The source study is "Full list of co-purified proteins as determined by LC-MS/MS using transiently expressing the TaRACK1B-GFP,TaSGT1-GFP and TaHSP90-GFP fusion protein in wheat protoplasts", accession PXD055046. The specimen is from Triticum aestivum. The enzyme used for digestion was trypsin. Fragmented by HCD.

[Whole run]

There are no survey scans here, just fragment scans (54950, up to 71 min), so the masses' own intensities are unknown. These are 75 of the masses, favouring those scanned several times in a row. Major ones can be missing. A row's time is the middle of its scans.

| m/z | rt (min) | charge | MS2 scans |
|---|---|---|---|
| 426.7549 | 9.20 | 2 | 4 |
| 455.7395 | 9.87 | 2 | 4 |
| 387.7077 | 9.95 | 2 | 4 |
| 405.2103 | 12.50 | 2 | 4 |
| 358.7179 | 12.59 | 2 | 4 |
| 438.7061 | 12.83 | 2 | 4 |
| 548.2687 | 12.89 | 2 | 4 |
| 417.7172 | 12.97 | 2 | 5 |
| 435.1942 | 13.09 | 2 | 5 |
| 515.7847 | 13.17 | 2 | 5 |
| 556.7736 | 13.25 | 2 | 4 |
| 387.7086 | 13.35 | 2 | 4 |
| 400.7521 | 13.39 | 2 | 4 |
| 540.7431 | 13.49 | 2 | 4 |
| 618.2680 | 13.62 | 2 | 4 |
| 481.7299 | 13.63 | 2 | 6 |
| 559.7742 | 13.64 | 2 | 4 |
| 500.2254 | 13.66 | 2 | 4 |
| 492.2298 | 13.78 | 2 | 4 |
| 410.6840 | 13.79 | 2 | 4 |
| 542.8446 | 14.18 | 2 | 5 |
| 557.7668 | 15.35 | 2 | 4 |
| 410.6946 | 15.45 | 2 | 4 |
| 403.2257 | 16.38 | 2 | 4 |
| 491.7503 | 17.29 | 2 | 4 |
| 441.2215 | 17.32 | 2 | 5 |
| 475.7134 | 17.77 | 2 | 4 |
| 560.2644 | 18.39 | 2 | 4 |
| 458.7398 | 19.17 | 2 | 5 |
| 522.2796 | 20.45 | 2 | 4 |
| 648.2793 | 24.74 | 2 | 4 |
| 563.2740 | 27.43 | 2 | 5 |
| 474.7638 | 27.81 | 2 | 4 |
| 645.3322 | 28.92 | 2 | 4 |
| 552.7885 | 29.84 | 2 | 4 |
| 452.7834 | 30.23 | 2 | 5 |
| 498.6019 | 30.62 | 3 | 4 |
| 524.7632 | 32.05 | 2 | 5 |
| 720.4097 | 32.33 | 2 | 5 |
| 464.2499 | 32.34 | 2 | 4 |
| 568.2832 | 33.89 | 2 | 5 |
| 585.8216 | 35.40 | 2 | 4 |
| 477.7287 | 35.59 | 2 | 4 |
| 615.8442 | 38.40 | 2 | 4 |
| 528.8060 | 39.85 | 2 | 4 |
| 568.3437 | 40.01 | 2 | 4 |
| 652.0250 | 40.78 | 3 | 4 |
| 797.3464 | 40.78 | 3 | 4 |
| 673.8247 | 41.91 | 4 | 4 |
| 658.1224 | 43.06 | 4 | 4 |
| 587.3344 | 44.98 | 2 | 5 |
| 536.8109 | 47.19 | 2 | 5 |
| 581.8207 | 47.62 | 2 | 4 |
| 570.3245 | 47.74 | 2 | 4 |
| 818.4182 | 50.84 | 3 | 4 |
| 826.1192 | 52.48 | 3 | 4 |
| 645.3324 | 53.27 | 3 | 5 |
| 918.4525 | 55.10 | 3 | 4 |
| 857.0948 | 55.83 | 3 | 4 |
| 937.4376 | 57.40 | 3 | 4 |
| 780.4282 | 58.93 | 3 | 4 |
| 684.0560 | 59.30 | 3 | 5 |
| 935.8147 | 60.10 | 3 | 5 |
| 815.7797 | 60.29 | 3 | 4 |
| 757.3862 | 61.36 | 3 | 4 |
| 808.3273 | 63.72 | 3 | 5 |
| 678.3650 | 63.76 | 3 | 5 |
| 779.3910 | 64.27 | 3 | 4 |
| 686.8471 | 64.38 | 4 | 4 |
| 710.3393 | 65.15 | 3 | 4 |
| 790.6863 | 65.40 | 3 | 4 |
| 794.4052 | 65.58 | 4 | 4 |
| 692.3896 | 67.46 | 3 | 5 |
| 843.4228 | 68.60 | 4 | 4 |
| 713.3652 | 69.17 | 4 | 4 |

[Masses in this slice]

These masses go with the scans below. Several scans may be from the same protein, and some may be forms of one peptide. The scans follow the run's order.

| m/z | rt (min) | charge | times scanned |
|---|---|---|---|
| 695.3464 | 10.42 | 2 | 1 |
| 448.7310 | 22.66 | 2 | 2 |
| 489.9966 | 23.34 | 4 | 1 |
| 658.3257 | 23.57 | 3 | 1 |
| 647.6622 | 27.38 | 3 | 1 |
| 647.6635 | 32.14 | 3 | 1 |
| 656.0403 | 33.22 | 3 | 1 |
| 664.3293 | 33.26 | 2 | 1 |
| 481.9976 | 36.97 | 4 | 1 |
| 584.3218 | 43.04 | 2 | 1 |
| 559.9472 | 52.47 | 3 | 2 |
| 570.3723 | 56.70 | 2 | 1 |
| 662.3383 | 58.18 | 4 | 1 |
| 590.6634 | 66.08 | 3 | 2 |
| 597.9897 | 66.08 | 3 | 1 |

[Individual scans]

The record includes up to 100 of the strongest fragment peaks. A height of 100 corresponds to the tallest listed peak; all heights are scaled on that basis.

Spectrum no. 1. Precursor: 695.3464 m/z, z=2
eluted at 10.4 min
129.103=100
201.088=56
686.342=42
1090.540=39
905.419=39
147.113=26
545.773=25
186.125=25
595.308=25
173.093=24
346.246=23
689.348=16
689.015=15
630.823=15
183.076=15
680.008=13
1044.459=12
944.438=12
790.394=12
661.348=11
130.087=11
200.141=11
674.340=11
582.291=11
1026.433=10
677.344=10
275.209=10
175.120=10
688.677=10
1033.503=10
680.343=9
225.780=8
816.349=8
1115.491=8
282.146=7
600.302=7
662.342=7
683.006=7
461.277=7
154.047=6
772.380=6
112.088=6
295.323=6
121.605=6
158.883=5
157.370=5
Explained peaks: {"y1": 147.11, "y2": 275.21, "y3": 346.25, "y4": 461.28, "y6": 661.35, "y7": 790.39, "y8": 905.42, "y9": 1033.50, "y10": 1090.54, "y10++": 545.77, "y11++": 595.31, "y12++": 630.82, "b2": 201.09, "b6": 600.30, "b10": 1044.46, "b11": 1115.49, "y1-H2O": 129.10, "y1-NH3": 130.09, "y7-H2O": 772.38, "b2-H2O": 183.08, "b3-H2O": 282.15, "b6-H2O": 582.29, "b10-H2O": 1026.43, "a2": 173.09, "precursor-H2O++": 686.34, "internal GK": 186.13, "internal AK": 200.14}
Sequences that fit:
#1 EAVGKDEAEDAKK (high, 99%)
Source protein: 50S ribosomal protein L12, chloroplastic (LOC123146908, A0A3B5Z5K4)

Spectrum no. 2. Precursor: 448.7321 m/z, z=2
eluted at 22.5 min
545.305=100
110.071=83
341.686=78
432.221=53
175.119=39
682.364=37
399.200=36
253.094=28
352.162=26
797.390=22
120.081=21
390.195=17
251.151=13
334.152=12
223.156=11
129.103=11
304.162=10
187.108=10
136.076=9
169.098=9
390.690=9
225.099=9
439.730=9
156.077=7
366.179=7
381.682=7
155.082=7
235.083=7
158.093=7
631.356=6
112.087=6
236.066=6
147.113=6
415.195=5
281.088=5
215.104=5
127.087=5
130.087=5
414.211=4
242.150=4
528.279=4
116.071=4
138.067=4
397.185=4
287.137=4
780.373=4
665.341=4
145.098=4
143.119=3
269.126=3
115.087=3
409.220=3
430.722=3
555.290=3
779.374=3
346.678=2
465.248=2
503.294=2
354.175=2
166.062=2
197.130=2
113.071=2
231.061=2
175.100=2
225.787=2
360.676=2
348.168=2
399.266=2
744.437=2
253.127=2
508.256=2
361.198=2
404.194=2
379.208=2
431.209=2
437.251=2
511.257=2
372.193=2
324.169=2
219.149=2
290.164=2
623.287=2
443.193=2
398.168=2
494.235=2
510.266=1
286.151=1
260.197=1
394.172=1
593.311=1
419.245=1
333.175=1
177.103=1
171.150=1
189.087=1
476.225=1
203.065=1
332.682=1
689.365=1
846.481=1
Explained peaks: {"y1": 175.12, "y2": 304.16, "y3": 432.22, "y4": 545.31, "y5": 682.36, "y5++": 341.69, "y6": 797.39, "y6++": 399.20, "b2": 215.10, "b3": 352.16, "b4": 465.25, "b5": 593.31, "y1-NH3": 158.09, "y2-H2O": 286.15, "y2-NH3": 287.14, "y3-H2O": 414.21, "y3-NH3": 415.20, "y4-NH3": 528.28, "y5-NH3": 665.34, "y5-H2O++": 332.68, "y5-NH3++": 333.18, "y6-H2O": 779.37, "y6-H2O++": 390.20, "y6-NH3++": 390.69, "b3-H2O": 334.15, "a2": 187.11, "a3": 324.17, "a4": 437.25, "precursor-H2O++": 439.73, "internal HL-CO": 223.16, "internal DH-CO": 225.10, "internal LQ": 242.15, "internal HL": 251.15, "internal DH": 253.09, "internal DHL": 366.18, "internal HLQ": 379.21, "internal DHLQ": 494.24, "internal HLQE": 508.26, "imm. H": 110.07, "imm. R-NH3": 112.09}
Sequences that fit:
#1 VDHLQER (high, 99%)
Source protein: 50S ribosomal protein L12, chloroplastic (LOC123146908, A0A3B5Z5K4)

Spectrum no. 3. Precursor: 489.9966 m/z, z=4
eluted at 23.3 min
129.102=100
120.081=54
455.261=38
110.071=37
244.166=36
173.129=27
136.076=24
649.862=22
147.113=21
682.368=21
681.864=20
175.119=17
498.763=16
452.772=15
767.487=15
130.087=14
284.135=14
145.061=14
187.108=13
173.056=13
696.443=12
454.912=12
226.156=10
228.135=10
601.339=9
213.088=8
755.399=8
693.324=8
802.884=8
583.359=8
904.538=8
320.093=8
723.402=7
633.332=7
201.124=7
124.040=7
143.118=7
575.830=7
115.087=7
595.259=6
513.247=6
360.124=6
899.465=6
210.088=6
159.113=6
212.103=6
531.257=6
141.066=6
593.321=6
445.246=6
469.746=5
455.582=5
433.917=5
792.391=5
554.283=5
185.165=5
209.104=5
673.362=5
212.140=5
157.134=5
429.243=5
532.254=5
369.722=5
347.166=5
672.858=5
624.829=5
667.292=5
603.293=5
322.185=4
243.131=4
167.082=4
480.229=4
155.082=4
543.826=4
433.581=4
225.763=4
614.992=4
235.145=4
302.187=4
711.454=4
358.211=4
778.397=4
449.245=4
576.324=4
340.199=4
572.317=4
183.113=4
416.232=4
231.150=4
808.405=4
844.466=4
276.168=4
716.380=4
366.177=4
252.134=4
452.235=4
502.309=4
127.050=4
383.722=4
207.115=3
Explained peaks: {"y1": 147.11, "y2": 244.17, "y3": 358.21, "y4": 455.26, "y4++": 228.14, "y5": 583.36, "y6": 696.44, "y7": 767.49, "y8": 904.54, "y8++": 452.77, "y8+++": 302.19, "y9++": 502.31, "y10++": 575.83, "y11++": 633.33, "y12++": 681.86, "y12+++": 454.91, "y13++": 755.40, "b2": 173.06, "b3": 320.09, "b5": 595.26, "y1-H2O": 129.10, "y1-NH3": 130.09, "y2-H2O": 226.16, "y3-H2O": 340.20, "y10-CH4SO++": 543.83, "y11-CH4SO++": 601.34, "y11-NH3++": 624.83, "y12-CH4SO++": 649.86, "y12-H2O++": 672.86, "y12-NH3++": 673.36, "y13-CH4SO++": 723.40, "b5-CH4SO": 531.26, "a2": 145.06, "internal HAL": 322.19, "internal PDM[+15.9949]": 360.12, "internal GM[+15.9949]KF": 480.23, "internal PDM[+15.9949]VHA": 667.29, "imm. H": 110.07, "imm. F": 120.08, "y12++ iso1": 682.37}
Sequences that fit:
#1 DGM[+15.9949]KFPDM[+15.9949]VHALKPNPK (high, 99%)

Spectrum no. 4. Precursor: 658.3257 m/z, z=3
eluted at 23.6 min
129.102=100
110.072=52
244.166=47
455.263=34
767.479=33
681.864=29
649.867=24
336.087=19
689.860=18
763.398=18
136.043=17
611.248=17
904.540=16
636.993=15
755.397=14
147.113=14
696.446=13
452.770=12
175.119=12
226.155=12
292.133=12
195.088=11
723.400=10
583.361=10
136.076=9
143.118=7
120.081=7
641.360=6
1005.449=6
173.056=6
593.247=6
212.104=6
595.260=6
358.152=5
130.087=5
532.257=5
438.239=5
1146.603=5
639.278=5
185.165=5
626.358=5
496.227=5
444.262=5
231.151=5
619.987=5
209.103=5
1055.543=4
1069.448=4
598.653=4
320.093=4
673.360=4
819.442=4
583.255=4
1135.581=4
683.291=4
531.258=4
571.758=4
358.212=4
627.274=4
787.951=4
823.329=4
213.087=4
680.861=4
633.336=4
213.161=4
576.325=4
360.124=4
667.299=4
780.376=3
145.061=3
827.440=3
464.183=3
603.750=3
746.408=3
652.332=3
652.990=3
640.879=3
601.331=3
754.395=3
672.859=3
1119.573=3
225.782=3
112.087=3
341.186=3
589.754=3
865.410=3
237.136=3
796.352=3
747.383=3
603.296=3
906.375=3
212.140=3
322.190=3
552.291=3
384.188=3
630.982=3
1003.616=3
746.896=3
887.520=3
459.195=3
Compared with scan 3, this peptide measures about 16.00 Da heavier. The peaks in common include scan 3's y5, y6, y7, y8, y8++, y11++, y12++ and y13++. Moved by the same mass: that scan's b3 to 336.09, b5 to 611.25.
Explained peaks: {"y1": 147.11, "y2": 244.17, "y3": 358.21, "y4": 455.26, "y5": 583.36, "y6": 696.45, "y7": 767.48, "y8": 904.54, "y8++": 452.77, "y9": 1003.62, "y11++": 633.34, "y12++": 681.86, "y13++": 755.40, "y14++": 819.44, "y16+++": 619.99, "b2": 173.06, "b3": 336.09, "b4": 464.18, "b5": 611.25, "b7": 823.33, "b9": 1069.45, "b10++": 603.75, "b11++": 639.28, "b15++": 865.41, "y1-H2O": 129.10, "y1-NH3": 130.09, "y2-H2O": 226.16, "y3-NH3": 341.19, "y4-NH3": 438.24, "y8-NH3": 887.52, "y8-NH3++": 444.26, "y12-CH4SO++": 649.87, "y12-H2O++": 672.86, "y12-NH3++": 673.36, "y13-CH4SO++": 723.40, "y13-NH3++": 746.90, "b5-H2O": 593.25, "b8-CH4SO": 906.38, "a2": 145.06, "a5": 583.26, "precursor-CH4SO+++": 636.99, "precursor-H2O+++": 652.33, "internal HA": 209.10, "internal PN": 212.10, "internal PD": 213.09, "internal VH": 237.14, "internal M[+31.9898]K": 292.13, "internal HAL": 322.19, "internal PDM[+15.9949]": 360.12, "internal PDM[+15.9949]V": 459.20, "internal GM[+31.9898]KF": 496.23, "imm. H": 110.07, "imm. F": 120.08}
Sequences that fit:
#1 DGM[+31.9898]KFPDM[+15.9949]VHALKPNPK (fairly high, 90%)

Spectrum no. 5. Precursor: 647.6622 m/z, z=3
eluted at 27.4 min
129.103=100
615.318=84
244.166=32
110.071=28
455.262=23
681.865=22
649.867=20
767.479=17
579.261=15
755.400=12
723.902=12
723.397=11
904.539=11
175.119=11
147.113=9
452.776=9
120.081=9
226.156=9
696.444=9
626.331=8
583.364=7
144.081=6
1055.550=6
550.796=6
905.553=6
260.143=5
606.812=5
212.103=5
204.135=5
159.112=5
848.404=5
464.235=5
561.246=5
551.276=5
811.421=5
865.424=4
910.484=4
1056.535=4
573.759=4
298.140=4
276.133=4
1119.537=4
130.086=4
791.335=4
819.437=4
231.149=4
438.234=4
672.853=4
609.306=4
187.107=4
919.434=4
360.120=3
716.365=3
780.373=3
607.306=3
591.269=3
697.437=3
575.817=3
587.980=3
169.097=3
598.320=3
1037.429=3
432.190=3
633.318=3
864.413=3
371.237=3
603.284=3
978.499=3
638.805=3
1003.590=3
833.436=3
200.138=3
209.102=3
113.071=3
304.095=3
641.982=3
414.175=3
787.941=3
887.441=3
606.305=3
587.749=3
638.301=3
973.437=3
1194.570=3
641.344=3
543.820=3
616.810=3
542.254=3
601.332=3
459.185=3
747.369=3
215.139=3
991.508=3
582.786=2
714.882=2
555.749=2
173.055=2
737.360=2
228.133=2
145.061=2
Against scan 3, the neutral mass is about 15.99 Da lighter. Shared peaks include that scan's y5, y6, y7, y8, y8++, y10++, y12++ and y13++. Shifted by that mass: scan 3's b3 to 304.10, b5 to 579.26.
Explained peaks: {"y1": 147.11, "y2": 244.17, "y4": 455.26, "y4++": 228.13, "y5": 583.36, "y6": 696.44, "y7": 767.48, "y8": 904.54, "y8++": 452.78, "y9": 1003.59, "y10++": 575.82, "y12++": 681.87, "y13++": 755.40, "y14++": 819.44, "b2": 173.06, "b3": 304.10, "b4": 432.19, "b5": 579.26, "b7": 791.34, "b9": 1037.43, "b10++": 587.75, "y1-H2O": 129.10, "y1-NH3": 130.09, "y2-H2O": 226.16, "y4-NH3": 438.23, "y12-CH4SO++": 649.87, "y12-H2O++": 672.85, "y13-CH4SO++": 723.40, "b4-H2O": 414.18, "b5-H2O": 561.25, "a2": 145.06, "precursor-CH4SO+++": 626.33, "precursor-NH3+++": 641.98, "internal GMKF": 464.24, "imm. H": 110.07, "imm. F": 120.08, "y13-CH4SO++ iso1": 723.90}
Sequences that fit:
#1 DGMKFPDM[+15.9949]VHALKPNPK (high, 99%)

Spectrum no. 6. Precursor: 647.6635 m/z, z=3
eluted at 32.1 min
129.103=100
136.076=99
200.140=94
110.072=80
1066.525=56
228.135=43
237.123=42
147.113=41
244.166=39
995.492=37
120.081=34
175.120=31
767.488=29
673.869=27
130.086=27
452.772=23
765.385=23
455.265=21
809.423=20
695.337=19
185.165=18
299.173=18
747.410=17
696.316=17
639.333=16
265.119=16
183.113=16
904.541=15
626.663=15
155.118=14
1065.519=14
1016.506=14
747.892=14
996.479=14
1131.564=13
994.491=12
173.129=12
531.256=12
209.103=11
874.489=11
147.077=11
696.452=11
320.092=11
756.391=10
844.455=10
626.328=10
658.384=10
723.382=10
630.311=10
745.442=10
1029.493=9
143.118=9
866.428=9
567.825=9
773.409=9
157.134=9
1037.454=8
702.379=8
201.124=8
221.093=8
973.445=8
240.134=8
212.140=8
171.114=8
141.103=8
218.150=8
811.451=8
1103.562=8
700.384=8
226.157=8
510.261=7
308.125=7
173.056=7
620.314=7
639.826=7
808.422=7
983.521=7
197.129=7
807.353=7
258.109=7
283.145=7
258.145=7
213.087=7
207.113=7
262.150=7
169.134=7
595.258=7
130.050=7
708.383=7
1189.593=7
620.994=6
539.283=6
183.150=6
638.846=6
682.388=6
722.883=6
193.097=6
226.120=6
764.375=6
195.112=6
The same precursor as scan 5, but 5 min later. A modification may sit on another residue here, which would move the fragments between the two sites. The peaks in common include scan 5's y1, y2, y4, y4++, y6, y7, y8 and y8++.
Explained peaks: {"y1": 147.11, "y2": 244.17, "y4": 455.27, "y4++": 228.14, "y6": 696.45, "y7": 767.49, "y8": 904.54, "y8++": 452.77, "y10++": 567.83, "y12++": 673.87, "y13++": 747.41, "y14++": 811.45, "b2": 173.06, "b3": 320.09, "b5": 595.26, "b9": 1037.45, "y1-H2O": 129.10, "y1-NH3": 130.09, "y2-H2O": 226.16, "b5-CH4SO": 531.26, "b9-CH4SO": 973.45, "precursor-CH4SO+++": 626.33, "imm. H": 110.07, "imm. F": 120.08, "precursor-CH4SO+++ iso1": 626.66}
Sequences that fit:
#1 DGM[+15.9949]KFPDMVHALKPNPK (high, 99%)

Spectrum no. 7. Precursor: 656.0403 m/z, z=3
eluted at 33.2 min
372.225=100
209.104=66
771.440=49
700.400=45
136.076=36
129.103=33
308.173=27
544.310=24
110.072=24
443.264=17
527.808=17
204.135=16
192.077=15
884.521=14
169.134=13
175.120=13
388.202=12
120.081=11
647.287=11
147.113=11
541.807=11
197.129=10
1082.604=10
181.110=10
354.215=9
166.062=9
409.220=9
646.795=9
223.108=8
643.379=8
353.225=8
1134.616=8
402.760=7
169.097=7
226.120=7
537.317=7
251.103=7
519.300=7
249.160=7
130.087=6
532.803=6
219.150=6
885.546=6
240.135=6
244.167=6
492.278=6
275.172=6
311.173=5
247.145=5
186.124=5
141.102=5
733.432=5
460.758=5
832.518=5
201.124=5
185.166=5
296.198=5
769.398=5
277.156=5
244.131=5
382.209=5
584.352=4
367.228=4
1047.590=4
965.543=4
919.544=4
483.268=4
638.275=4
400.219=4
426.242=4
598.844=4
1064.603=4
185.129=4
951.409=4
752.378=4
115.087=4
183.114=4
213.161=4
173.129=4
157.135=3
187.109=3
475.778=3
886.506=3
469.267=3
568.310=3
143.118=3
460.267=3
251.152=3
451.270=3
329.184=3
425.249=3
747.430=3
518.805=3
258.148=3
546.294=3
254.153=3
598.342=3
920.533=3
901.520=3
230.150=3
Explained peaks: no ion series assigned
Sequences that fit: no reliable match

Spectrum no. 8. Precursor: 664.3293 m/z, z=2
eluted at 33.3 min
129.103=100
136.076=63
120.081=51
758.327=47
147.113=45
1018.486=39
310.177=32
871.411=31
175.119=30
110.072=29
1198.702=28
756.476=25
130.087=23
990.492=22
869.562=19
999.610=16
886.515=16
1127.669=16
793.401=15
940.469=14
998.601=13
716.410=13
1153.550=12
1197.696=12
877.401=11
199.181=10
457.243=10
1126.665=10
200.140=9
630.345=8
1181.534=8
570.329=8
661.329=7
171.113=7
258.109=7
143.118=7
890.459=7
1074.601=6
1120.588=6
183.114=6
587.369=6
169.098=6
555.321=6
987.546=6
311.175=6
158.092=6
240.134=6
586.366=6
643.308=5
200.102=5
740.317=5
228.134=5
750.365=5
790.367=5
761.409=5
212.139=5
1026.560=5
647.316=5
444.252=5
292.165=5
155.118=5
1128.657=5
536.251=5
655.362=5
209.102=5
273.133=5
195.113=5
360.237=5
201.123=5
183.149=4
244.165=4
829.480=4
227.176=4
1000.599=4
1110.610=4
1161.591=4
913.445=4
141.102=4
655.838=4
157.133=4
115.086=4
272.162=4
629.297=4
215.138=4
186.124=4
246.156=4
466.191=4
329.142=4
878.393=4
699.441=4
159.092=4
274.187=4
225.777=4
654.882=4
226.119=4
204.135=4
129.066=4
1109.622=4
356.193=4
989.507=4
Explained peaks: {"y1": 147.11, "y2": 310.18, "y3": 457.24, "y4": 570.33, "b5": 643.31, "b6": 758.33, "b7": 871.41, "b8": 1018.49, "b9": 1181.53, "y1-H2O": 129.10, "y1-NH3": 130.09, "y2-H2O": 292.17, "b6-H2O": 740.32, "a8": 990.49, "a9": 1153.55, "imm. F": 120.08, "imm. Y": 136.08}
Sequences that fit:
#1 EREVEDLFYK (high, 98%)
Source protein: RRM domain-containing protein (LOC123043736, A0A3B6C0N6)
Likely co-fragmented peptide: KAQELGLQVLAR, 2+, precursor 663.40. Ions: y1 175.12, b2 200.14, y2 246.16, y5 586.37, y7 756.48, y8 869.56, y9 998.60, y10 1126.67, y11 1197.70

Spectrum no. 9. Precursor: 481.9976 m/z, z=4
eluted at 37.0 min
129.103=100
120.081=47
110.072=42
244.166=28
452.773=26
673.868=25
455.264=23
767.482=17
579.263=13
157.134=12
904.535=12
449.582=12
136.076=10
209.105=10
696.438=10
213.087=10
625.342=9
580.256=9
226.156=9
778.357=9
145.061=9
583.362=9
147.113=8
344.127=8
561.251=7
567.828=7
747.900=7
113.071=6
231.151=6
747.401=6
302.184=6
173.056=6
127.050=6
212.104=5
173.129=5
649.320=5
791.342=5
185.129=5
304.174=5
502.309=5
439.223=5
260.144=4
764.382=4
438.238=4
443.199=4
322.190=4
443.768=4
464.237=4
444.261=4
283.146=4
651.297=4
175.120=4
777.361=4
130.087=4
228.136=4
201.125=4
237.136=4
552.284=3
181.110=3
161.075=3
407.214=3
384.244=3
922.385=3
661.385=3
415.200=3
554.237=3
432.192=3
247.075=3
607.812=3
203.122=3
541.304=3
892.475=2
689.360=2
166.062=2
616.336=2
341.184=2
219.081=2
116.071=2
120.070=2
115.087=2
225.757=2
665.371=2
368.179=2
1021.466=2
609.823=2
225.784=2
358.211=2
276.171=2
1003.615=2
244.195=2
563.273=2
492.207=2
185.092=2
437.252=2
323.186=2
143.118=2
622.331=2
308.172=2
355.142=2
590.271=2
Compared with scan 5, the neutral mass is about 16.00 Da lighter. The peaks in common include that scan's y2, y4, y4++, y5, y6, y7, y8 and y8++. Moved by the same mass, divided by the ion's charge: scan 5's y10++ to 567.83, y12++ to 673.87, y13++ to 747.40.
Explained peaks: {"y1": 147.11, "y2": 244.17, "y3": 358.21, "y4": 455.26, "y4++": 228.14, "y5": 583.36, "y6": 696.44, "y7": 767.48, "y7++": 384.24, "y8": 904.54, "y8++": 452.77, "y8+++": 302.18, "y9": 1003.62, "y9++": 502.31, "y10++": 567.83, "y11++": 625.34, "y12++": 673.87, "y12+++": 449.58, "y13++": 747.40, "y14+++": 541.30, "b2": 173.06, "b4": 432.19, "b5": 579.26, "b7": 791.34, "b8": 922.39, "y1-H2O": 129.10, "y1-NH3": 130.09, "y2-H2O": 226.16, "y3-NH3": 341.18, "y4-H2O": 437.25, "y4-NH3": 438.24, "y8-NH3++": 444.26, "y11-H2O++": 616.34, "b5-H2O": 561.25, "a2": 145.06, "internal AL-CO": 157.13, "internal HA-CO": 181.11, "internal PD-CO": 185.09, "internal AL": 185.13, "internal HA": 209.11, "internal PN": 212.10, "internal PD": 213.09, "internal DM-CO": 219.08, "internal VH": 237.14, "internal DM": 247.08, "internal MK": 260.14, "internal KF": 276.17, "internal VHA": 308.17, "internal HAL": 322.19, "internal PDM": 344.13, "internal MVH": 368.18, "internal MKF": 407.21, "internal PDMV": 443.20, "internal GMKF": 464.24, "internal PDMVH": 580.26, "internal PDMVHA": 651.30, "imm. H": 110.07, "imm. F": 120.08, "y13++ iso1": 747.90}
Sequences that fit:
#1 DGMKFPDMVHALKPNPK (high, 99%)

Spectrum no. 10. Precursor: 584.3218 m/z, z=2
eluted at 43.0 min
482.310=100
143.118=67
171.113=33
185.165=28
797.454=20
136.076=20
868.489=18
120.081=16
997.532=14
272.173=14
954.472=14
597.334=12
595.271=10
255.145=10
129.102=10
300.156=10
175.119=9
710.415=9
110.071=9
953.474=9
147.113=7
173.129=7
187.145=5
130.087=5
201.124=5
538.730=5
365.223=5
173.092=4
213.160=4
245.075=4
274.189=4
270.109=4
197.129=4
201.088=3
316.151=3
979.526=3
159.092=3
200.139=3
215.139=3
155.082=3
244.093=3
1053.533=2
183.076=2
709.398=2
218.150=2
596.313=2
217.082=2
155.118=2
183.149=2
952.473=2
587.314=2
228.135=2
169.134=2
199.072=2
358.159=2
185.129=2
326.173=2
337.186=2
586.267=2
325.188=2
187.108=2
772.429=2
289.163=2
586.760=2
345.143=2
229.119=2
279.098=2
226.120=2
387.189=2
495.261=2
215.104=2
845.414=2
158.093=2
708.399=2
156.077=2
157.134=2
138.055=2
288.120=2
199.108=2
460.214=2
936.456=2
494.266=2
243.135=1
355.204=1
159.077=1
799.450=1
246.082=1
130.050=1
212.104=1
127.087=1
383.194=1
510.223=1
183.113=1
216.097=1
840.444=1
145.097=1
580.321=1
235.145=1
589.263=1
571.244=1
Explained peaks: {"y1": 175.12, "y2": 272.17, "y4": 482.31, "y5": 597.33, "y6": 710.42, "y7": 797.45, "y8": 868.49, "y9": 997.53, "b2": 171.11, "b3": 300.16, "y1-NH3": 158.09, "y2-NH3": 255.15, "y9-H2O": 979.53, "a2": 143.12, "internal AS": 159.08, "internal EA-CO": 173.09, "internal SL-CO": 173.13, "internal EA-H2O": 183.08, "internal SL-H2O": 183.11, "internal EA": 201.09, "internal SL": 201.12, "internal IE-CO": 215.14, "internal LD": 229.12, "internal IE": 243.14, "internal EAS-H2O": 270.11, "internal EAS": 288.12, "internal SLD": 316.15, "internal LDP": 326.17, "internal ASLD": 387.19}
Sequences that fit:
#1 GIEASLDPIPR (high, 99%)
Source protein: Glycerol-3-phosphate dehydrogenase [NAD(+)] (LOC123072370, A0A9R1FR85)

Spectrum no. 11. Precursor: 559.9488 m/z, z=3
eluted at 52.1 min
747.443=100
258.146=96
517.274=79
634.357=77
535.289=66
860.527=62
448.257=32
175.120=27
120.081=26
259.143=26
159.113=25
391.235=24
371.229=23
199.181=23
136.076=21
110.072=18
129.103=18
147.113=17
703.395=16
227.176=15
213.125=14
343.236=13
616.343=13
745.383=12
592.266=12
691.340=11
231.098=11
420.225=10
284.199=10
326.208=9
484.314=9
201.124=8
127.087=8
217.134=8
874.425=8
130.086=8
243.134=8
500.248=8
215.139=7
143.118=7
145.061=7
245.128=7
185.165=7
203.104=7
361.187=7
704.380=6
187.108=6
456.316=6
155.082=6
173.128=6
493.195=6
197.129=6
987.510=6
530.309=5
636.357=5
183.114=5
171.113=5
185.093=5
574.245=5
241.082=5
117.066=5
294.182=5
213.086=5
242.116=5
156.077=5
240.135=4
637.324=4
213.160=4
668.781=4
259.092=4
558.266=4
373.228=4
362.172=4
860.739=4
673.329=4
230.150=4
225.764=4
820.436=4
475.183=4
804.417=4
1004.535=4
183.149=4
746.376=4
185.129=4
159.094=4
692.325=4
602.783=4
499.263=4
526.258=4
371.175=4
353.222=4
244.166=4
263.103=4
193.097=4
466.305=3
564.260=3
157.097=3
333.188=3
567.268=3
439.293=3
Explained peaks: {"y1": 175.12, "y3": 333.19, "y4": 420.23, "y5": 517.27, "y5++": 259.14, "y6": 616.34, "y7": 745.38, "y8": 874.43, "y9": 987.51, "b2": 231.10, "b4": 493.20, "b5": 592.27, "b6": 691.34, "b7": 804.42, "y5-H2O": 499.26, "y5-NH3": 500.25, "y10-NH3++": 535.29, "b2-H2O": 213.09, "b4-H2O": 475.18, "b5-H2O": 574.25, "b6-H2O": 673.33, "a2": 203.10, "internal FDV": 362.17, "imm. F": 120.08}
Sequences that fit:
#1 TEFDVVIEEVPSSAR (high, 99%)
Source protein: 50S ribosomal protein L12, chloroplastic (LOC123146908, A0A3B5Z5K4)
Likely co-fragmented peptide: SGLLLVSGPFK, 2+, precursor 559.33. Ions: b2 145.06, y1 147.11, b3 258.15, y2 294.18, b4 371.23, y3 391.24, y4 448.26, b5 484.31, y6 634.36, y7 747.44, y8 860.53

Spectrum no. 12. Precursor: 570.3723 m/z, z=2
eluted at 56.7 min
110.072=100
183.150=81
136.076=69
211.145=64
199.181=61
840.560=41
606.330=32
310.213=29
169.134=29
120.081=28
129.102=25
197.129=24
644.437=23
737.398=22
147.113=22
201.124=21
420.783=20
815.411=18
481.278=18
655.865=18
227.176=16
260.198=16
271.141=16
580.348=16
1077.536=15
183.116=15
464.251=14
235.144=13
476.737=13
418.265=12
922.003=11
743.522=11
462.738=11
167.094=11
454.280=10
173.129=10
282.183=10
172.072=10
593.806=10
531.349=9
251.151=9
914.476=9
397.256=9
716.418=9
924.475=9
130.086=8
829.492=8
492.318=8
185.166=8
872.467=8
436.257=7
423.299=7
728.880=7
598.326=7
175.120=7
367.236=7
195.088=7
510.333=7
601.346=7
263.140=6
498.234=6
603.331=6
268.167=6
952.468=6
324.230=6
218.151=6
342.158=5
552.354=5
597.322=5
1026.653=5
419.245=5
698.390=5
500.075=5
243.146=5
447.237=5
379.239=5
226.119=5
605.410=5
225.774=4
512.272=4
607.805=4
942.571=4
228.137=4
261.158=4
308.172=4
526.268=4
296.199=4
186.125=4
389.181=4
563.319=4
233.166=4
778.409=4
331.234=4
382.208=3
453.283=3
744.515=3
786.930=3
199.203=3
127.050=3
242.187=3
Explained peaks: {"y1": 147.11, "y2": 218.15, "y3": 331.23, "y4": 418.27, "y5": 531.35, "y6": 644.44, "y8": 840.56, "y8++": 420.78, "y10": 1026.65, "b2": 201.12, "y1-H2O": 129.10, "y1-NH3": 130.09, "b2-H2O": 183.12, "b3-H2O": 282.18, "b4-H2O": 379.24, "a2": 173.13}
Sequences that fit:
#1 ISVPVIISLAK (high, 99%)
Source protein: Glycerol-3-phosphate dehydrogenase [NAD(+)] (LOC123072370, A0A9R1FR85)
Likely co-fragmented peptide: VPLILGVWGGK, 2+, precursor 569.85. Ions: b2 197.13, y3 261.16, b3 310.21, b4 423.30, y4 447.24, y8 829.49

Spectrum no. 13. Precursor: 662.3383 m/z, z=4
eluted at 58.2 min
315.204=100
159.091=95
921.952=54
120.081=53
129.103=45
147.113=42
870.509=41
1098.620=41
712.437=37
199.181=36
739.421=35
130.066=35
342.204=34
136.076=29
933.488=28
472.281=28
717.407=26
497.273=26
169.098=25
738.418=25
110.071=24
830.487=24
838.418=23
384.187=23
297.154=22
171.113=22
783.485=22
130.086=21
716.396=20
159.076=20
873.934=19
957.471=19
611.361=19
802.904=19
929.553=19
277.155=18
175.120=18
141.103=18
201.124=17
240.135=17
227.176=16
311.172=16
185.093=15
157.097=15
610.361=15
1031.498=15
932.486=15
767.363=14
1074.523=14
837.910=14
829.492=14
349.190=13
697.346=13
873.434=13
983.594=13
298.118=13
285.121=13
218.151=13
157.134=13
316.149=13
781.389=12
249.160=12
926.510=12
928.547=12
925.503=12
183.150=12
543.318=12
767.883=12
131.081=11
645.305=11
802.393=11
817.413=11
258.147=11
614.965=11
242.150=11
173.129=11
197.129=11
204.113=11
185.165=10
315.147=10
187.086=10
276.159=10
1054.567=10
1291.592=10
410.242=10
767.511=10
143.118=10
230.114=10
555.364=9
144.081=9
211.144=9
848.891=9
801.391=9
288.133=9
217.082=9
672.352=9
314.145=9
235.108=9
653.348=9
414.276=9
Explained peaks: {"y1": 147.11, "y2": 276.16, "y4": 472.28, "y5": 543.32, "y6": 672.35, "y13": 1291.59, "y17++": 802.39, "y18++": 837.91, "y19++": 873.43, "y20++": 921.95, "y21++": 957.47, "y23++": 1074.52, "b2": 171.11, "y1-H2O": 129.10, "y1-NH3": 130.09, "y2-H2O": 258.15, "y2-NH3++": 130.07, "b5-H2O": 410.24, "a2": 143.12, "internal SAA": 230.11, "internal APA": 240.14, "internal AAV": 242.15, "internal APAA": 311.17, "imm. F": 120.08, "y18++ iso1": 838.42, "y19++ iso1": 873.93}
Sequences that fit:
#1 LGVSAASFAPAAAVAAPAAAAAEEAPVEK with a potassium ion in place of a proton (+37.956 Da); the site is not settled (low, 40%)
Source protein: a variant or close relative of 50S ribosomal protein L12, chloroplastic (LOC123146908, A0A3B5Z5K4), if the peptide is right

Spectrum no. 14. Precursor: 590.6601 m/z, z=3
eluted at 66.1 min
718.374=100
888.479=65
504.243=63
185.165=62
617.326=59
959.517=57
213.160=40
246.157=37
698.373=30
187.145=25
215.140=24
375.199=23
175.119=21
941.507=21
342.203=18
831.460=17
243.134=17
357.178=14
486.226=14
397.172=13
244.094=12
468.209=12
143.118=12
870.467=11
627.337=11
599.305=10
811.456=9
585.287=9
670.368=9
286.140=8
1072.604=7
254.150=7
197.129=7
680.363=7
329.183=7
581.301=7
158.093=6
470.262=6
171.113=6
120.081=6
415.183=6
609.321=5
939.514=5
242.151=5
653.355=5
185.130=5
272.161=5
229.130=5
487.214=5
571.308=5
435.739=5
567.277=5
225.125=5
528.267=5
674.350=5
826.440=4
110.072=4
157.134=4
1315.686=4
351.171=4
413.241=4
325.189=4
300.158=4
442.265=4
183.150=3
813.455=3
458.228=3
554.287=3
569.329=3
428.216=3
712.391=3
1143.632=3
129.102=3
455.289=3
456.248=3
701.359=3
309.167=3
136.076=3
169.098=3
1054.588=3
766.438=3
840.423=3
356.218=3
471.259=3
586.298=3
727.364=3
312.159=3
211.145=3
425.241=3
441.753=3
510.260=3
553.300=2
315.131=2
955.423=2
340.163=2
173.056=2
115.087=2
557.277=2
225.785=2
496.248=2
Explained peaks: {"y1": 175.12, "y2": 246.16, "y3": 375.20, "y4": 504.24, "y5": 617.33, "y5++": 309.17, "y6": 718.37, "y7": 831.46, "y8": 888.48, "y9": 959.52, "y10": 1072.60, "y11": 1143.63, "y13": 1315.69, "b2": 213.16, "b3": 342.20, "b4": 455.29, "b6": 627.34, "b7": 698.37, "b8": 811.46, "b10": 939.51, "y1-NH3": 158.09, "y2-NH3": 229.13, "y4-NH3": 487.21, "y5-H2O++": 300.16, "y7-H2O": 813.46, "y8-H2O": 870.47, "y8-H2O++": 435.74, "y9-H2O": 941.51, "y9-H2O++": 471.26, "y10-H2O": 1054.59, "b6-H2O": 609.32, "b7-H2O": 680.36, "a2": 185.17, "internal LG-CO": 143.12, "internal AI-CO": 157.13, "internal LG": 171.11, "internal GD": 173.06, "internal AI": 185.13, "internal LT-CO": 187.15, "internal LT-H2O": 197.13, "internal LT": 215.14, "internal LE-H2O": 225.13, "internal IAG": 242.15, "internal LE": 243.13, "internal GDA": 244.09, "internal GLT-H2O": 254.15, "internal GLT": 272.16, "internal LGD": 286.14, "internal LEL": 356.22, "internal LGDA": 357.18, "internal LELG": 413.24, "internal ELGD": 415.18}
Sequences that fit:
#1 VLELGDAIAGLTLEEAR (high, 99%)
Source protein: 50S ribosomal protein L12, chloroplastic (LOC123146908, A0A3B5Z5K4)

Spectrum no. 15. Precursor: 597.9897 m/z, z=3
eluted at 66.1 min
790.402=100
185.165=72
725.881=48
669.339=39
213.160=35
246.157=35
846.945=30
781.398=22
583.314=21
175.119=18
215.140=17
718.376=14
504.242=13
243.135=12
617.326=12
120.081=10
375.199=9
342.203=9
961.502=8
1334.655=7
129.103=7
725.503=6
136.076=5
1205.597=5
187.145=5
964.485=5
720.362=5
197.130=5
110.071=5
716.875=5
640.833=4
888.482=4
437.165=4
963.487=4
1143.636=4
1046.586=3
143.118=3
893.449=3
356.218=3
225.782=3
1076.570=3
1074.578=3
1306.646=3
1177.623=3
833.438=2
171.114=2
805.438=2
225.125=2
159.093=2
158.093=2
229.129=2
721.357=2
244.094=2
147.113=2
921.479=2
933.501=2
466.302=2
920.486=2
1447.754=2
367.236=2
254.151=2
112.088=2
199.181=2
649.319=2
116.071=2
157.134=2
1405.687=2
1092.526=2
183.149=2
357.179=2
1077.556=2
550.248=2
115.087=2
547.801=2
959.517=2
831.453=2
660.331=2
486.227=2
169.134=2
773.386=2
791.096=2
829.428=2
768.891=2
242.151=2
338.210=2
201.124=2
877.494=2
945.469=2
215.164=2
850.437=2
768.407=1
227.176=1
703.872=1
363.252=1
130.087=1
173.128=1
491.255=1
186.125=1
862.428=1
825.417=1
Against scan 14, the neutral mass is about 21.99 Da heavier. The peaks in common include that scan's y3, y4, y5, y6, y7, y8, y9 and y11. Shifted by that mass: scan 14's b6 to 649.32, b7 to 720.36, b8 to 833.44, b10 to 961.50.
Explained peaks: {"y1": 175.12, "y2": 246.16, "y3": 375.20, "y4": 504.24, "y5": 617.33, "y6": 718.38, "y7": 831.45, "y8": 888.48, "y9": 959.52, "y11": 1143.64, "y12++": 640.83, "y13++": 669.34, "y14++": 725.88, "y15++": 790.40, "y16++": 846.95, "b2": 213.16, "b3": 342.20, "b6": 649.32, "b7": 720.36, "b8": 833.44, "b10": 961.50, "b11": 1074.58, "y1-NH3": 158.09, "y2-NH3": 229.13, "y4-H2O": 486.23, "y13-H2O++": 660.33, "y14-H2O++": 716.88, "y15-H2O++": 781.40, "a2": 185.17, "a10": 933.50, "a11": 1046.59, "internal LG-CO": 143.12, "internal LG": 171.11, "internal LT-CO": 187.15, "internal LT-H2O": 197.13, "internal LT": 215.14, "internal LE-H2O": 225.13, "internal IAG": 242.15, "internal LE": 243.14, "internal LEL-H2O": 338.21, "internal LEL": 356.22, "internal ELGD[+21.9819]": 437.17, "imm. R-NH3": 112.09}
Sequences that fit:
#1 VLELGDAIAGLTLEEAR, carrying a sodium ion in place of a proton (+21.982 Da) at an undetermined site (fairly high, 90%)
Source protein: 50S ribosomal protein L12, chloroplastic (LOC123146908, A0A3B5Z5K4)

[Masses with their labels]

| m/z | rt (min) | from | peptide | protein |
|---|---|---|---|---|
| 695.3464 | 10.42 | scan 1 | EAVGKDEAEDAKK | 50S ribosomal protein L12, chloroplastic (A0A3B5Z5K4) |
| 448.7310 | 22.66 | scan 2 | VDHLQER | 50S ribosomal protein L12, chloroplastic (A0A3B5Z5K4) |
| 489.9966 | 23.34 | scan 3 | DGM[+15.9949]KFPDM[+15.9949]VHALKPNPK | - |
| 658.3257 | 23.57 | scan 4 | DGM[+31.9898]KFPDM[+15.9949]VHALKPNPK | - |
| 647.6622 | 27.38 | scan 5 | DGMKFPDM[+15.9949]VHALKPNPK | - |
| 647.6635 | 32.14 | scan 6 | DGM[+15.9949]KFPDMVHALKPNPK | - |
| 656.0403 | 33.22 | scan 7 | unknown | - |
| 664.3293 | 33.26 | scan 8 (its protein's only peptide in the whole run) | EREVEDLFYK | RRM domain-containing protein (A0A3B6C0N6) (rests on one peptide) |
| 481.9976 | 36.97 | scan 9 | DGMKFPDMVHALKPNPK | - |
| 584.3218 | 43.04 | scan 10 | GIEASLDPIPR | Glycerol-3-phosphate dehydrogenase [NAD(+)] (A0A9R1FR85) |
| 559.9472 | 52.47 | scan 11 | TEFDVVIEEVPSSAR | 50S ribosomal protein L12, chloroplastic (A0A3B5Z5K4) |
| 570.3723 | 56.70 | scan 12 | ISVPVIISLAK | Glycerol-3-phosphate dehydrogenase [NAD(+)] (A0A9R1FR85) |
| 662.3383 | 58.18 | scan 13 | LGVSAASFAPAAAVAAPAAAAAEEAPVEK, carrying a potassium ion in place of a proton (+37.956 Da) at an undetermined site (only a guess) | a variant or close relative of 50S ribosomal protein L12, chloroplastic (A0A3B5Z5K4), if the peptide is right |
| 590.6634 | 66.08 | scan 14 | VLELGDAIAGLTLEEAR | 50S ribosomal protein L12, chloroplastic (A0A3B5Z5K4) |
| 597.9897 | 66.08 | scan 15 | VLELGDAIAGLTLEEAR plus a sodium ion in place of a proton (+21.982 Da), site not determined | 50S ribosomal protein L12, chloroplastic (A0A3B5Z5K4) |

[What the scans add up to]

- Scans 1, 2, 11, 14 and 15: 4 peptides of 50S ribosomal protein L12, chloroplastic (LOC123146908, A0A3B5Z5K4). These scans cover residues 55-71, 74-80, 111-125 and 156-168 of its 180 residues. Scan 13 may belong here too.
- Scans 10 and 12: 2 peptides of Glycerol-3-phosphate dehydrogenase [NAD(+)] (LOC123072370, A0A9R1FR85). These scans cover residues 180-201 of its 456 residues.